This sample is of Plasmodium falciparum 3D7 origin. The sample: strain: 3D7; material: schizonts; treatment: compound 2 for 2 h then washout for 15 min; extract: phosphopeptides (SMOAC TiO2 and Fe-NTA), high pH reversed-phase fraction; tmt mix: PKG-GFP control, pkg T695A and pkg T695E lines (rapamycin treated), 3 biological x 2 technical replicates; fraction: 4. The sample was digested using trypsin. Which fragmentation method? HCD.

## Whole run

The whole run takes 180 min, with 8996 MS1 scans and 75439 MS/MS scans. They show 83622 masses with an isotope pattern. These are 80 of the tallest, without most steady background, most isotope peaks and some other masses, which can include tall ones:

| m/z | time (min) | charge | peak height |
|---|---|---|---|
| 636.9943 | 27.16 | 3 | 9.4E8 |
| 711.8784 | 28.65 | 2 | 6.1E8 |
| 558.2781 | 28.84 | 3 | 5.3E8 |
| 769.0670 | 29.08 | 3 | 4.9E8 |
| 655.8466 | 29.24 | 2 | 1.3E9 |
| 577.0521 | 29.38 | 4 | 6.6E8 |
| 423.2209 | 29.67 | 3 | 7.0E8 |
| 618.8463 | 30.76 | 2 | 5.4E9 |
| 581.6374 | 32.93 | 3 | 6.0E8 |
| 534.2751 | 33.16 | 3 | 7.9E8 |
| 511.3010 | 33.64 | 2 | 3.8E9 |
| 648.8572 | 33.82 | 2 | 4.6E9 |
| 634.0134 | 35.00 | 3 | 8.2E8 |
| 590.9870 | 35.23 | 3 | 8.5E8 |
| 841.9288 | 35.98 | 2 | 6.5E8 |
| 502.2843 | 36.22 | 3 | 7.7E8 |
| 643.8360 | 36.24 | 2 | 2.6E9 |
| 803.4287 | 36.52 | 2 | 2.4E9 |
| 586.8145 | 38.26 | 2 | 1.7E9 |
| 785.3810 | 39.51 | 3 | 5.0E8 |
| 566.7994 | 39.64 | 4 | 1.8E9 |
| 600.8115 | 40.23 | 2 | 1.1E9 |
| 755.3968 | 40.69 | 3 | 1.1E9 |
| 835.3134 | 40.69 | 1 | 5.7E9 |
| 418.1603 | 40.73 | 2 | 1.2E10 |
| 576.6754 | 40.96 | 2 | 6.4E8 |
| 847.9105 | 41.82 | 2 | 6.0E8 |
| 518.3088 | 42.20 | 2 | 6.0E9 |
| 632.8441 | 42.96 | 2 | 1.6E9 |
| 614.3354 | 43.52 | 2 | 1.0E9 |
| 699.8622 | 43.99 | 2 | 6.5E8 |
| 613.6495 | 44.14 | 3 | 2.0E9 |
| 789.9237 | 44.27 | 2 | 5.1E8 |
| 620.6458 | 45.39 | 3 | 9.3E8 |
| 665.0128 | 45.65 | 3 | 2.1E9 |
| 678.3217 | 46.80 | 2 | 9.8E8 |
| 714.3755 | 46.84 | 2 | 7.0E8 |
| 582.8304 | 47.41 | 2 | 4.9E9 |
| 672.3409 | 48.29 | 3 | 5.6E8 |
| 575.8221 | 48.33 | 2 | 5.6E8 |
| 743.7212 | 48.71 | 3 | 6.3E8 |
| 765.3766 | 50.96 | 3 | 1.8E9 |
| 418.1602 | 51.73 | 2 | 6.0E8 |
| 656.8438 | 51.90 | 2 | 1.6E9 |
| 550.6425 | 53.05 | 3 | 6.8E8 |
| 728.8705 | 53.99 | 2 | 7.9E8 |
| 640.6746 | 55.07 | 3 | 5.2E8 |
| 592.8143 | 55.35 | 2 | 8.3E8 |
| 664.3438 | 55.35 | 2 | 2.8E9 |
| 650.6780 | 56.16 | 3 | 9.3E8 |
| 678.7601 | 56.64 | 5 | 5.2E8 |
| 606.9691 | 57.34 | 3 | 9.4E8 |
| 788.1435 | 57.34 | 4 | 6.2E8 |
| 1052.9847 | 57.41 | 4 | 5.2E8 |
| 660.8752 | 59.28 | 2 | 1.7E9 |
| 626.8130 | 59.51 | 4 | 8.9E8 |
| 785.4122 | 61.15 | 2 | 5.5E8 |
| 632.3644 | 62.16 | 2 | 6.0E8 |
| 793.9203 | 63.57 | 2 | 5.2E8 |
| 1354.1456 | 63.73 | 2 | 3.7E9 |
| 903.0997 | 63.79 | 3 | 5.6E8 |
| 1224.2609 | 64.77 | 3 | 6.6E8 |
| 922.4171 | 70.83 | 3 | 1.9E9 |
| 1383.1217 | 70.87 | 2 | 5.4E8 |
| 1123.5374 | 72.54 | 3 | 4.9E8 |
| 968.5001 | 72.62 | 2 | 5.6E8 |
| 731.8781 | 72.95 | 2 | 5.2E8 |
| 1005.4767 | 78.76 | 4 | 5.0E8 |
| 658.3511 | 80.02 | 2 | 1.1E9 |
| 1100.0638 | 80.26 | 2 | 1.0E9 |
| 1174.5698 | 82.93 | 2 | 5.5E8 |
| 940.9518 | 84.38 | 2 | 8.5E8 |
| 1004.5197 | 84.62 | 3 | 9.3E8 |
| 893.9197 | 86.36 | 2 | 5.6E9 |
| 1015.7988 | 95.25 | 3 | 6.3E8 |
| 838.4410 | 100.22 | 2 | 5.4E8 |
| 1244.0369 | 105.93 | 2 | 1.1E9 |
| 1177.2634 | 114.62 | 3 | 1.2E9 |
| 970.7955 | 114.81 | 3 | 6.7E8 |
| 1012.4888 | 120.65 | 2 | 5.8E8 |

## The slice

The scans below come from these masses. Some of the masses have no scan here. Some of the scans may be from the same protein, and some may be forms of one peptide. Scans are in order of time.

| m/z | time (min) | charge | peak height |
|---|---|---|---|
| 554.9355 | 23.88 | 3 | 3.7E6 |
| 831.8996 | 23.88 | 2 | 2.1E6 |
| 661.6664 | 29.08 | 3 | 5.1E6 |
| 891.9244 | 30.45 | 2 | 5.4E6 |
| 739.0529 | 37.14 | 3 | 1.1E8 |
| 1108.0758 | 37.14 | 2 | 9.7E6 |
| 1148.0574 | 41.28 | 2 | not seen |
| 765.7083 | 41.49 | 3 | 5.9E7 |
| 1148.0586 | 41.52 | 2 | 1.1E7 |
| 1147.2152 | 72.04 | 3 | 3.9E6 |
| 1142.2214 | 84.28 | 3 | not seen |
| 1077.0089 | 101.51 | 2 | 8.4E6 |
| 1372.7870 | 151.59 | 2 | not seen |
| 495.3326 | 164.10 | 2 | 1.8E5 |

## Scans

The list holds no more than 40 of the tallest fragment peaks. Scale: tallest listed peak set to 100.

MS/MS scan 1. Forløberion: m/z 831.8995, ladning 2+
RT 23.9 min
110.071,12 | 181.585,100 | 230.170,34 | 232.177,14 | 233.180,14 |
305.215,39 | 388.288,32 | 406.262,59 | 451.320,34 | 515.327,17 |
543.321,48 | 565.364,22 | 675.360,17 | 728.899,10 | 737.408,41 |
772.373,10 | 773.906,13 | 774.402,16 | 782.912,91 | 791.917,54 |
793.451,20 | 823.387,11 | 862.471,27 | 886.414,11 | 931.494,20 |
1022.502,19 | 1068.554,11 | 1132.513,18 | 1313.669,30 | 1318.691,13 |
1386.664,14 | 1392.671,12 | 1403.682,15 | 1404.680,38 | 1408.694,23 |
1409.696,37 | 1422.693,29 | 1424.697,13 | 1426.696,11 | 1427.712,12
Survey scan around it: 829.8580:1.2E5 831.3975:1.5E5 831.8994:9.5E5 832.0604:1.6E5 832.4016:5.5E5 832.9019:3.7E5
Interpreted peaks:
prec-H3PO4++: 782.912
b1: 406.262
b2: 543.321
cleaved tag: 305.215
y1: 451.320
y5-H3PO4: 862.471
y2: 565.364
y4: 793.451
y6-H3PO4: 1022.502
a2: 515.327
a3: 675.360
imm H: 110.071
prec-NH3++: 823.387
b5-H3PO4: 886.414
b4-H3PO4: 772.373
Plausible peptides:
  [TMTpro]-THC[Carbamidomethyl]S[Phospho]NNNK[TMTpro], probability 99%
From: Rhoptry-associated leucine zipper-like protein 1 (PF3D7_0722200, Q8IBN1)

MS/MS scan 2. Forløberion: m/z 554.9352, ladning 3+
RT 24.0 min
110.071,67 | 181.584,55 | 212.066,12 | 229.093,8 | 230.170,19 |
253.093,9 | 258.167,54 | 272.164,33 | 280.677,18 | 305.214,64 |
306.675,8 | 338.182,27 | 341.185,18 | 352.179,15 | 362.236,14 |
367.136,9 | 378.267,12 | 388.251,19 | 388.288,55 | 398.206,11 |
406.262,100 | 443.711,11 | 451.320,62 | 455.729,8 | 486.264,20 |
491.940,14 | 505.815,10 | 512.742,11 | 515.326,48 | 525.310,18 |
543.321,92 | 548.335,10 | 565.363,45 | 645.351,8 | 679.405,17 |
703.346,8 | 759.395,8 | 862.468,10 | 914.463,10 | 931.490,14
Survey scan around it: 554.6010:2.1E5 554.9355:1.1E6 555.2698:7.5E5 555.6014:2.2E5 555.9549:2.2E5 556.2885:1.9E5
The same neutral mass as scan 1, at another charge and at about the same time. Shared peaks include that scan's b1, b2, y1 and y2.
Interpreted peaks:
b1: 406.262
b2: 543.321
imm H: 110.071
cleaved tag: 305.214
y1: 451.320
a2: 515.326
y2: 565.363
b2++: 272.164
b2-H2O: 525.310
y3: 679.405
b3++: 352.179
a1: 378.267
b5-H3PO4++: 443.711
y5-H3PO4: 862.468
y2-NH3: 548.335
int(NN): 229.093
b3: 703.346
Plausible peptides:
  [TMTpro]-THC[Carbamidomethyl]S[Phospho]NNNK[TMTpro], probability 99%
From: Rhoptry-associated leucine zipper-like protein 1 (PF3D7_0722200, Q8IBN1)

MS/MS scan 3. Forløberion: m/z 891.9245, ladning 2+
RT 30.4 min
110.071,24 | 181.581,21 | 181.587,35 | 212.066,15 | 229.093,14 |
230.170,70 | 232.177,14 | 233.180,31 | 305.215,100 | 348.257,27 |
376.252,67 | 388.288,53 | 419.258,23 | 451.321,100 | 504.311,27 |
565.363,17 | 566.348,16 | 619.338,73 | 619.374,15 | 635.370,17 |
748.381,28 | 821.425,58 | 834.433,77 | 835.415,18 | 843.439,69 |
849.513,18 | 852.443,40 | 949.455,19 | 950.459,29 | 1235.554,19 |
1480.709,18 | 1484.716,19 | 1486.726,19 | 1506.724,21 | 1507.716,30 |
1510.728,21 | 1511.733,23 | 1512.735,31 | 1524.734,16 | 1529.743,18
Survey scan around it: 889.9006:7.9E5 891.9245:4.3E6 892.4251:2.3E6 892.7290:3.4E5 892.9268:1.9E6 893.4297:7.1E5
Interpreted peaks:
y1: 451.321
cleaved tag: 305.215
b3: 619.338
b1: 376.252
b4: 748.381
b2: 504.311
a1: 348.257
b6: 949.455
b5: 835.415
y3-H3PO4: 635.370
y2: 566.348
Plausible peptides:
  [TMTpro]-AQDESNTS[Phospho]DK[TMTpro], probability 95%
From: CCAAT-box DNA binding protein subunit B (PF3D7_0618000, C6KT20)

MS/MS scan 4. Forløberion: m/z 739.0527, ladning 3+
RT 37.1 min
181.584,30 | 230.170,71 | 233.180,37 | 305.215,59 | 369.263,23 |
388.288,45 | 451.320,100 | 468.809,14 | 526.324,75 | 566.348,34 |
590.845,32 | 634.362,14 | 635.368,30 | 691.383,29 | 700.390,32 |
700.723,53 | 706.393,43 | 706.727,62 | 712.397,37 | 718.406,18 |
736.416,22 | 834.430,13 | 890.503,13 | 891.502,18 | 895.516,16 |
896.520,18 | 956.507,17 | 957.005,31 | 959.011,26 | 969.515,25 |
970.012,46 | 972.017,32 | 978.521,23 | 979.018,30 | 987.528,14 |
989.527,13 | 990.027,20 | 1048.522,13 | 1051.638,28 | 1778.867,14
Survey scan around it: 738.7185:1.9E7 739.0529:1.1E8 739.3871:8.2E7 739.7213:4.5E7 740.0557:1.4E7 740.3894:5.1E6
Compared with scan 3, the neutral mass is about 432.30 Da heavier. The peaks in common include that scan's y1 and y2. Shifted by that mass: that scan's b3 to 1051.638 (b4 here).
Interpreted peaks:
y1: 451.320
b4++: 526.324
prec-H3PO4+++ isotope: 706.727
cleaved tag: 305.215
prec-H3PO4+++: 706.393
y2: 566.348
b5++: 590.845
y3-H3PO4: 635.368
b7++: 691.383
b4: 1051.638
b1++: 369.263
y4-H3PO4: 736.416
b6++: 634.362
b3++: 468.809
Plausible peptides:
  [TMTpro]-K[TMTpro]AQDESNTS[Phospho]DK[TMTpro], probability 95%
From: CCAAT-box DNA binding protein subunit B (PF3D7_0618000, C6KT20)

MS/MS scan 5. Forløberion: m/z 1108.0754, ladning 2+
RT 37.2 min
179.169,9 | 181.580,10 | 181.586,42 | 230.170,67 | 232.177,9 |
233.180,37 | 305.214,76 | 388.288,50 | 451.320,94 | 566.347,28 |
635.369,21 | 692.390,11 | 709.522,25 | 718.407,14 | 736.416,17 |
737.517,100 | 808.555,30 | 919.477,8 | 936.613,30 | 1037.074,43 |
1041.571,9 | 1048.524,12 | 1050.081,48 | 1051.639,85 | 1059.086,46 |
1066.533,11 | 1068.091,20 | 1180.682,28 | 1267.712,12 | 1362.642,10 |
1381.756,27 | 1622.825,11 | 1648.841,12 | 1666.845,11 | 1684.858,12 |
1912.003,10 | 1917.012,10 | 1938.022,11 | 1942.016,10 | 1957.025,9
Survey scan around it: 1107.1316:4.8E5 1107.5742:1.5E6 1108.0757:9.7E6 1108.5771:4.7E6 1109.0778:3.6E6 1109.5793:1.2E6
The same neutral mass as scan 4, in a different charge state and at about the same time. The peaks in common include that scan's b4, y1 and y2.
Interpreted peaks:
b1: 737.517
y1: 451.320
b4: 1051.639
cleaved tag: 305.214
prec-H3PO4++: 1059.086
b2: 808.555
b3: 936.613
y2: 566.347
b5: 1180.682
b7: 1381.756
a1: 709.522
y3-H3PO4: 635.369
y4-H3PO4: 736.416
b6: 1267.712
b10-H3PO4: 1666.845
y7-H3PO4: 1066.533
Plausible peptides:
  [TMTpro]-K[TMTpro]AQDESNTS[Phospho]DK[TMTpro], probability 95%
From: CCAAT-box DNA binding protein subunit B (PF3D7_0618000, C6KT20)

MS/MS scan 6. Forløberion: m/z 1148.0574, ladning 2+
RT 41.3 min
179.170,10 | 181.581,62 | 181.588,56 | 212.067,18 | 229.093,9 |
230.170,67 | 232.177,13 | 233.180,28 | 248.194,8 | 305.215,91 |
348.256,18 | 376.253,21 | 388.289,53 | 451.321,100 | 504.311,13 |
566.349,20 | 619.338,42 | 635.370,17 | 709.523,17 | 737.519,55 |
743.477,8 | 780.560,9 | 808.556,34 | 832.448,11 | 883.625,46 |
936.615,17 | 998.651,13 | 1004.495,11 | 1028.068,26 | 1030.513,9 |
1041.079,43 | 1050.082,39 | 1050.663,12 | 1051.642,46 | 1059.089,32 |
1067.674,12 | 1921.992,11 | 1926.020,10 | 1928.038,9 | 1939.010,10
Against scan 4, the neutral mass is about 79.96 Da heavier. The peaks in common include that scan's b4, y1 and y2.
Interpreted peaks:
y1: 451.321
cleaved tag: 305.215
b1: 737.519
b4: 1051.642
b2: 808.556
y2: 566.349
a1: 709.523
y3-H3PO4: 635.370
b3: 936.615
a2: 780.560
Plausible peptides:
  [TMTpro]-K[TMTpro]AQDES[Phospho]NTS[Phospho]DK[TMTpro], probability 75%
  [TMTpro]-K[TMTpro]AQDESNT[Phospho]S[Phospho]DK[TMTpro], probability 20%
The doubt is over which residue is modified.
From: CCAAT-box DNA binding protein subunit B (PF3D7_0618000, C6KT20)

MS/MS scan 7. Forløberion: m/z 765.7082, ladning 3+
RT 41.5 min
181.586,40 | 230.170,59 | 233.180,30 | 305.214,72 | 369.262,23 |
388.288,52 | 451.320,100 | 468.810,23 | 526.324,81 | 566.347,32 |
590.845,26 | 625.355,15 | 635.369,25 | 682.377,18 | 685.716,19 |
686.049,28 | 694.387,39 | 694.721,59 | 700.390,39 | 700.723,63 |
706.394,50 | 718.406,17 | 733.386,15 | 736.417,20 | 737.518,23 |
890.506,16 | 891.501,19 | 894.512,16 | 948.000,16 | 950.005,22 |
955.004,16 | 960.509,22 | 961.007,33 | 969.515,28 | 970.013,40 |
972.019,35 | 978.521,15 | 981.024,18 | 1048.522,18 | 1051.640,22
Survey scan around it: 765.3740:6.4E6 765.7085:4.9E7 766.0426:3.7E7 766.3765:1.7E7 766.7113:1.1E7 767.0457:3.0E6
Against scan 4, the neutral mass is about 79.97 Da heavier. Shared peaks include that scan's b1++, b3++, b4, b4++, b5++, y1 and y2.
Interpreted peaks:
y1: 451.320
b4++: 526.324
cleaved tag: 305.214
y2: 566.347
b5++: 590.845
y3-H3PO4: 635.369
b3++: 468.810
b1: 737.518
b1++: 369.262
b4: 1051.640
y4-H3PO4: 736.417
b7-H3PO4++: 682.377
b6-H3PO4++: 625.355
Plausible peptides:
  [TMTpro]-K[TMTpro]AQDES[Phospho]NTS[Phospho]DK[TMTpro], probability 95%
From: CCAAT-box DNA binding protein subunit B (PF3D7_0618000, C6KT20)

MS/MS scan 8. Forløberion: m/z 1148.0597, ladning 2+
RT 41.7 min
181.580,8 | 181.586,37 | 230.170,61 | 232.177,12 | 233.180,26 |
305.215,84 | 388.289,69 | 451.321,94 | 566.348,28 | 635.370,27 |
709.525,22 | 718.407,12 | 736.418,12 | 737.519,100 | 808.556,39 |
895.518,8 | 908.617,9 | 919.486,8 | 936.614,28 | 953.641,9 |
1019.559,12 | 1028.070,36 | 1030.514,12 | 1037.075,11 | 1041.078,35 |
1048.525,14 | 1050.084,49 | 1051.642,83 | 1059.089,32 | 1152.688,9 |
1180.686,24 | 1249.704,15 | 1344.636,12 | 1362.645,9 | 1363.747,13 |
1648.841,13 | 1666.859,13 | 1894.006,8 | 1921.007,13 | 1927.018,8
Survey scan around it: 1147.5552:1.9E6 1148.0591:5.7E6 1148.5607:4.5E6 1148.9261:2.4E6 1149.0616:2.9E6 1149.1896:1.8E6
Same neutral mass as scan 7, at another charge and at about the same time. The peaks in common include that scan's b1, b4, y1 and y2.
Interpreted peaks:
b1: 737.519
y1: 451.321
cleaved tag: 305.215
b4: 1051.642
b2: 808.556
y2: 566.348
b3: 936.614
y3-H3PO4: 635.370
b5: 1180.686
a1: 709.525
b6-H3PO4: 1249.704
b7-H3PO4: 1363.747
y4-H3PO4: 736.418
a3: 908.617
a5: 1152.688
Plausible peptides:
  [TMTpro]-K[TMTpro]AQDES[Phospho]NTS[Phospho]DK[TMTpro], probability 95%
From: CCAAT-box DNA binding protein subunit B (PF3D7_0618000, C6KT20)

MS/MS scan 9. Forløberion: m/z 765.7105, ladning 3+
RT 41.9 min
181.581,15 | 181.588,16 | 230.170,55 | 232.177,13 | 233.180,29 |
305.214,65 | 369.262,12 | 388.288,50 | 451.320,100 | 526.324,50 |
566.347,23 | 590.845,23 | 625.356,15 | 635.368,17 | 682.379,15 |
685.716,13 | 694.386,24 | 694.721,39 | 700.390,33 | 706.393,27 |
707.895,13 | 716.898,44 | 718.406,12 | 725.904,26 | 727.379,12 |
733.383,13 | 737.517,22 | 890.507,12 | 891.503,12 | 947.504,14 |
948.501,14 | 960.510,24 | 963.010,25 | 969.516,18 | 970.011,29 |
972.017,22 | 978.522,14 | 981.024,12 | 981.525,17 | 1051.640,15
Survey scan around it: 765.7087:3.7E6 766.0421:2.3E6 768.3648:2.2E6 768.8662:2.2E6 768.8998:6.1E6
Same neutral mass as scan 8, in a different charge state and at about the same time. Shared peaks include scan 8's b1, b4, y1 and y2.
Interpreted peaks:
y1: 451.320
cleaved tag: 305.214
b4++: 526.324
y2: 566.347
b5++: 590.845
b1: 737.517
y3-H3PO4: 635.368
b6-H3PO4++: 625.356
b4: 1051.640
b7-H3PO4++: 682.379
b1++: 369.262
Plausible peptides:
  [TMTpro]-K[TMTpro]AQDES[Phospho]NTS[Phospho]DK[TMTpro], probability 95%
From: CCAAT-box DNA binding protein subunit B (PF3D7_0618000, C6KT20)

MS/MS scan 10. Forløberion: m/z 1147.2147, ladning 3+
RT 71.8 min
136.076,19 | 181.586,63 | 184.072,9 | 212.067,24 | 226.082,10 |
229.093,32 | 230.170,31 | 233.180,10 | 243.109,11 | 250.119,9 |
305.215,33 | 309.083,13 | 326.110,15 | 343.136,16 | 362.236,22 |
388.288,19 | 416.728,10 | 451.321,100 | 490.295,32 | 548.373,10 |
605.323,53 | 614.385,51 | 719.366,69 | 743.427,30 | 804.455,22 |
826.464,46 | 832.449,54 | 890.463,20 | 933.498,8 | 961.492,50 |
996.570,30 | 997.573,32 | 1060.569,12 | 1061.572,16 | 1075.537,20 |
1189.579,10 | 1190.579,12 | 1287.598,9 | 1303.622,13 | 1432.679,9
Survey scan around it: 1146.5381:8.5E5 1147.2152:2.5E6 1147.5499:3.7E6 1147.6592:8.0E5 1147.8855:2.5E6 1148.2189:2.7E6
Interpreted peaks:
y1: 451.321
b4: 719.366
b5: 832.449
b3: 605.323
y2: 614.385
b6: 961.492
y4-CH4SO: 826.464
cleaved tag: 305.215
y6-CH4SO isotope: 997.573
int(NN): 229.093
b2: 490.295
y3: 743.427
y6-CH4SO: 996.570
b1: 362.236
a5: 804.455
b7: 1075.537
y4: 890.463
imm Y: 136.076
int(NNN): 343.136
y6 isotope: 1061.572
b9: 1303.622
b8 isotope: 1190.579
y6: 1060.569
int(NQ): 243.109
b8: 1189.579
a6: 933.498
Plausible peptides:
  [TMTpro]-GQDNLENNNQVNNNYDTQGIM[Oxidation]EYK[TMTpro], probability 99%
From: CCAAT-box DNA binding protein subunit B (PF3D7_0618000, C6KT20)

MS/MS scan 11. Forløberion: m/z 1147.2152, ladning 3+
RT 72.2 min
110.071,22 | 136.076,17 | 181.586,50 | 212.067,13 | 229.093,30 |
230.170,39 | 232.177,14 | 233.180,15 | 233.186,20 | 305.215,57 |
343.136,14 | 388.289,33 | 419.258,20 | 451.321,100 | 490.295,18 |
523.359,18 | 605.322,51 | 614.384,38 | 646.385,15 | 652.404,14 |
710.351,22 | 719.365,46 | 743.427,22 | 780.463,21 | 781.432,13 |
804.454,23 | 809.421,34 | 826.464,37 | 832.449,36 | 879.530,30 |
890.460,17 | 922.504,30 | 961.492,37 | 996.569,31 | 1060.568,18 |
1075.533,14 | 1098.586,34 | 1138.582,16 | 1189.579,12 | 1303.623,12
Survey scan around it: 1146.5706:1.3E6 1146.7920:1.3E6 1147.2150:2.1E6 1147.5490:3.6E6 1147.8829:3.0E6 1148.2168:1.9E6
Same precursor as scan 10 and at about the same time. The peaks in common include that scan's b7, b8, b9, y1, y2, y3, y4 and y6.
Interpreted peaks:
y1: 451.321
cleaved tag: 305.215
b3: 605.322
b4: 719.365
y2: 614.384
b6: 961.492
y4-CH4SO: 826.464
b5: 832.449
y6-CH4SO: 996.569
a5: 804.454
y3: 743.427
b2: 490.295
y6: 1060.568
imm Y: 136.076
y4: 890.460
b7: 1075.533
int(NNN): 343.136
b8: 1189.579
b9: 1303.623
Plausible peptides:
  [TMTpro]-GQDNLENNNQVNNNYDTQGIM[Oxidation]EYK[TMTpro], probability 99%
From: CCAAT-box DNA binding protein subunit B (PF3D7_0618000, C6KT20)

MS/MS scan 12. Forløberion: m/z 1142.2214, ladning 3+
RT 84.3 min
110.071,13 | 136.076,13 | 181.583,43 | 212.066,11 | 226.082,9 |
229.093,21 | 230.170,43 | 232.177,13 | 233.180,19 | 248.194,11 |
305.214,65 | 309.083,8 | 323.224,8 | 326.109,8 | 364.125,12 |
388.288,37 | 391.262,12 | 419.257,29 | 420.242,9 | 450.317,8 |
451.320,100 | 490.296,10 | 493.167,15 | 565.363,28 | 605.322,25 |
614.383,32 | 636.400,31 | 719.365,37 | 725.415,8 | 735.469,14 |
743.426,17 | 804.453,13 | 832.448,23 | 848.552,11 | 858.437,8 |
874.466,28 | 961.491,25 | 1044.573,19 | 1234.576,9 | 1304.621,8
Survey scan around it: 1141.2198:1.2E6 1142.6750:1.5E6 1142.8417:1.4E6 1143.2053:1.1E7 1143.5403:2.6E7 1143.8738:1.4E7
Interpreted peaks:
y1: 451.320
cleaved tag: 305.214
b4: 719.365
y2: 614.383
y4: 874.466
b6: 961.491
b3: 605.322
b5: 832.448
y6: 1044.573
y3: 743.426
imm Y: 136.076
a5: 804.453
b2: 490.296
y3-H2O: 725.415
Plausible peptides:
  [TMTpro]-GQDNLENNNQVNNNYDTQGIMEYK[TMTpro] via the M+1 peak, probability 60%
  [TMTpro]-GQDNLENNN[Deamidated]QVNNNYDTQGIMEYK[TMTpro], probability 10%
  [TMTpro]-GQDNLENN[Deamidated]NQVNNNYDTQGIMEYK[TMTpro], probability 5%
  [TMTpro]-GQDNLEN[Deamidated]NNQVNNNYDTQGIMEYK[TMTpro], probability 5%
The extra dalton could be deamidation or an isotope peak.
From: CCAAT-box DNA binding protein subunit B (PF3D7_0618000, C6KT20)

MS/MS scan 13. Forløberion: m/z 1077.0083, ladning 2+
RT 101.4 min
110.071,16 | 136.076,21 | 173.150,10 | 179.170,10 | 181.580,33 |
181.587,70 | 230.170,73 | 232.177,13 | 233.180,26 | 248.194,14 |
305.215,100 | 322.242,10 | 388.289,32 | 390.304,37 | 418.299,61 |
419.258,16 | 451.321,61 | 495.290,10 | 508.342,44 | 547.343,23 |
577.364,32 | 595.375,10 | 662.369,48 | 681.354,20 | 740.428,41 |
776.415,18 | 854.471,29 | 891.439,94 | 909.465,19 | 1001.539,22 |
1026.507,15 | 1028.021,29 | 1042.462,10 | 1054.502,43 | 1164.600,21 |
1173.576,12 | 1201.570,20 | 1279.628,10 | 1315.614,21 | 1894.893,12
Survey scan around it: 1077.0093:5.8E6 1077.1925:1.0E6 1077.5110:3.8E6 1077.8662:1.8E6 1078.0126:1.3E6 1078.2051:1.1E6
Interpreted peaks:
cleaved tag: 305.215
b5: 891.439
b1: 418.299
y1: 451.321
b3: 662.369
y2: 508.342
b6: 1054.502
y4-H3PO4: 740.428
a1: 390.304
y3-H3PO4: 577.364
y5-H3PO4: 854.471
prec-H3PO4++: 1028.021
b2: 547.343
y6-H3PO4: 1001.539
y7-H3PO4: 1164.600
imm Y: 136.076
b8: 1315.614
b7: 1201.570
b4: 776.415
a6: 1026.507
a7: 1173.576
y8-H3PO4: 1279.628
Plausible peptides:
  [TMTpro]-LEDNDYFNYS[Phospho]GK[TMTpro], probability 99%
From: CCAAT-box DNA binding protein subunit B (PF3D7_0618000, C6KT20)

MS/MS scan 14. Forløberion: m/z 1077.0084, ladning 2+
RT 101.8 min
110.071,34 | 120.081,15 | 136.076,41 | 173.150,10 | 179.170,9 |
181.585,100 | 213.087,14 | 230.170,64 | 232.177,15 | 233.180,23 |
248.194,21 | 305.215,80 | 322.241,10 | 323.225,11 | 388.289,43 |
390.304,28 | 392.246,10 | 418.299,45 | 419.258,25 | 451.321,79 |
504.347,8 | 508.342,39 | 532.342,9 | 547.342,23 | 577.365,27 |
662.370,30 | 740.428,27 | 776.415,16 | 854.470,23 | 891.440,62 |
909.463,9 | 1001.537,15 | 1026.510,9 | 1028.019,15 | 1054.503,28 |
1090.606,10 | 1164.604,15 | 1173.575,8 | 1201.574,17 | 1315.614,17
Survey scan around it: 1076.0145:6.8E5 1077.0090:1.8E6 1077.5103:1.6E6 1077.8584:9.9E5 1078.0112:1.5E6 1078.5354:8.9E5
The same precursor as scan 13 and at about the same time. The peaks in common include scan 13's b3, b4, b5, b6, b7, b8, y1 and y2.
Interpreted peaks:
cleaved tag: 305.215
y1: 451.321
b5: 891.440
b1: 418.299
imm Y: 136.076
y2: 508.342
b3: 662.370
a1: 390.304
b6: 1054.503
y3-H3PO4: 577.365
y4-H3PO4: 740.428
y5-H3PO4: 854.470
b2: 547.342
b7: 1201.574
b8: 1315.614
b4: 776.415
imm F: 120.081
y6-H3PO4: 1001.537
prec-H3PO4++: 1028.019
y7-H3PO4: 1164.604
a6: 1026.510
a7: 1173.575
Plausible peptides:
  [TMTpro]-LEDNDYFNYS[Phospho]GK[TMTpro], probability 99%
From: CCAAT-box DNA binding protein subunit B (PF3D7_0618000, C6KT20)

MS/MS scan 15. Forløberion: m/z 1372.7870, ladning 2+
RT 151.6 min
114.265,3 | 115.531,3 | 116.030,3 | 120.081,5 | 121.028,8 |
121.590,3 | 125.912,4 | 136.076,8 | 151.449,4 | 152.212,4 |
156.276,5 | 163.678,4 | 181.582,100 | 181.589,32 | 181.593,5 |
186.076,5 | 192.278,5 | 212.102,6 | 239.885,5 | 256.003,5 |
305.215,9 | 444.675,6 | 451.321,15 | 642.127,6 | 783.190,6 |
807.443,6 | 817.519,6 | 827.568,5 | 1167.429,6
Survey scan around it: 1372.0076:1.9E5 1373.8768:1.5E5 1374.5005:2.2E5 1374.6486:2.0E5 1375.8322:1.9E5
Interpreted peaks: none made
Plausible peptides: unidentified

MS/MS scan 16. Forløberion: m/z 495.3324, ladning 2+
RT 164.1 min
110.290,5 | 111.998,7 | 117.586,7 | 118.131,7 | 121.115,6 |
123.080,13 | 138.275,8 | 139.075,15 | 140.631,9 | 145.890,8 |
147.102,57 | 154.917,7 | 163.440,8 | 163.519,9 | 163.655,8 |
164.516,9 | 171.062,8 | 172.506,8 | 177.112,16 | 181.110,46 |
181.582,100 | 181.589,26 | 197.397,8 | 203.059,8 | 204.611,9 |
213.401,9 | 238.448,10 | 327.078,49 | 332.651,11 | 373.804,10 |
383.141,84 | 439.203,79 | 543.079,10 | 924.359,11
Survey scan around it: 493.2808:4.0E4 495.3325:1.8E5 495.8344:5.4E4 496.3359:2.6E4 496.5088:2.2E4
Interpreted peaks: none made
Plausible peptides: not identified

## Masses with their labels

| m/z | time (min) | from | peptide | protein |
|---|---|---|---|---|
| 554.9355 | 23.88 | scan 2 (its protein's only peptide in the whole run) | [TMTpro]-THC[Carbamidomethyl]S[Phospho]NNNK[TMTpro] | Rhoptry-associated leucine zipper-like protein 1 (Q8IBN1) (rests on one peptide) |
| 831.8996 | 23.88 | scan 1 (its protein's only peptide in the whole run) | [TMTpro]-THC[Carbamidomethyl]S[Phospho]NNNK[TMTpro] | Rhoptry-associated leucine zipper-like protein 1 (Q8IBN1) (rests on one peptide) |
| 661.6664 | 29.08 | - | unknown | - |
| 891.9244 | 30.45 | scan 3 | [TMTpro]-AQDESNTS[Phospho]DK[TMTpro] | CCAAT-box DNA binding protein subunit B (C6KT20) |
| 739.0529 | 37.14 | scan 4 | [TMTpro]-K[TMTpro]AQDESNTS[Phospho]DK[TMTpro] | CCAAT-box DNA binding protein subunit B (C6KT20) |
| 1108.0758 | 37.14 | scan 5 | [TMTpro]-K[TMTpro]AQDESNTS[Phospho]DK[TMTpro] | CCAAT-box DNA binding protein subunit B (C6KT20) |
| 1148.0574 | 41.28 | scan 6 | [TMTpro]-K[TMTpro]AQDES[Phospho]NTS[Phospho]DK[TMTpro] (site uncertain) | CCAAT-box DNA binding protein subunit B (C6KT20) |
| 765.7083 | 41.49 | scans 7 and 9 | [TMTpro]-K[TMTpro]AQDES[Phospho]NTS[Phospho]DK[TMTpro] | CCAAT-box DNA binding protein subunit B (C6KT20) |
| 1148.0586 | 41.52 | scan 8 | [TMTpro]-K[TMTpro]AQDES[Phospho]NTS[Phospho]DK[TMTpro] | CCAAT-box DNA binding protein subunit B (C6KT20) |
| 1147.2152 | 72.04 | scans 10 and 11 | [TMTpro]-GQDNLENNNQVNNNYDTQGIM[Oxidation]EYK[TMTpro] | CCAAT-box DNA binding protein subunit B (C6KT20) |
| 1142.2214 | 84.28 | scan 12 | [TMTpro]-GQDNLENNNQVNNNYDTQGIMEYK[TMTpro] via the M+1 peak (uncertain) | CCAAT-box DNA binding protein subunit B (C6KT20) |
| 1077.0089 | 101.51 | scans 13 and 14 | [TMTpro]-LEDNDYFNYS[Phospho]GK[TMTpro] | CCAAT-box DNA binding protein subunit B (C6KT20) |
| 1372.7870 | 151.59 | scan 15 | unknown | - |
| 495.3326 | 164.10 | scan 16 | unknown | - |

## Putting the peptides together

- Scans 3, 4, 5, 6, 7, 8, 9, 10, 11, 12, 13 and 14: 4 peptides of CCAAT-box DNA binding protein subunit B (PF3D7_0618000, C6KT20). These scans cover residues 25-36, 39-49 and 66-89 of its 795 residues.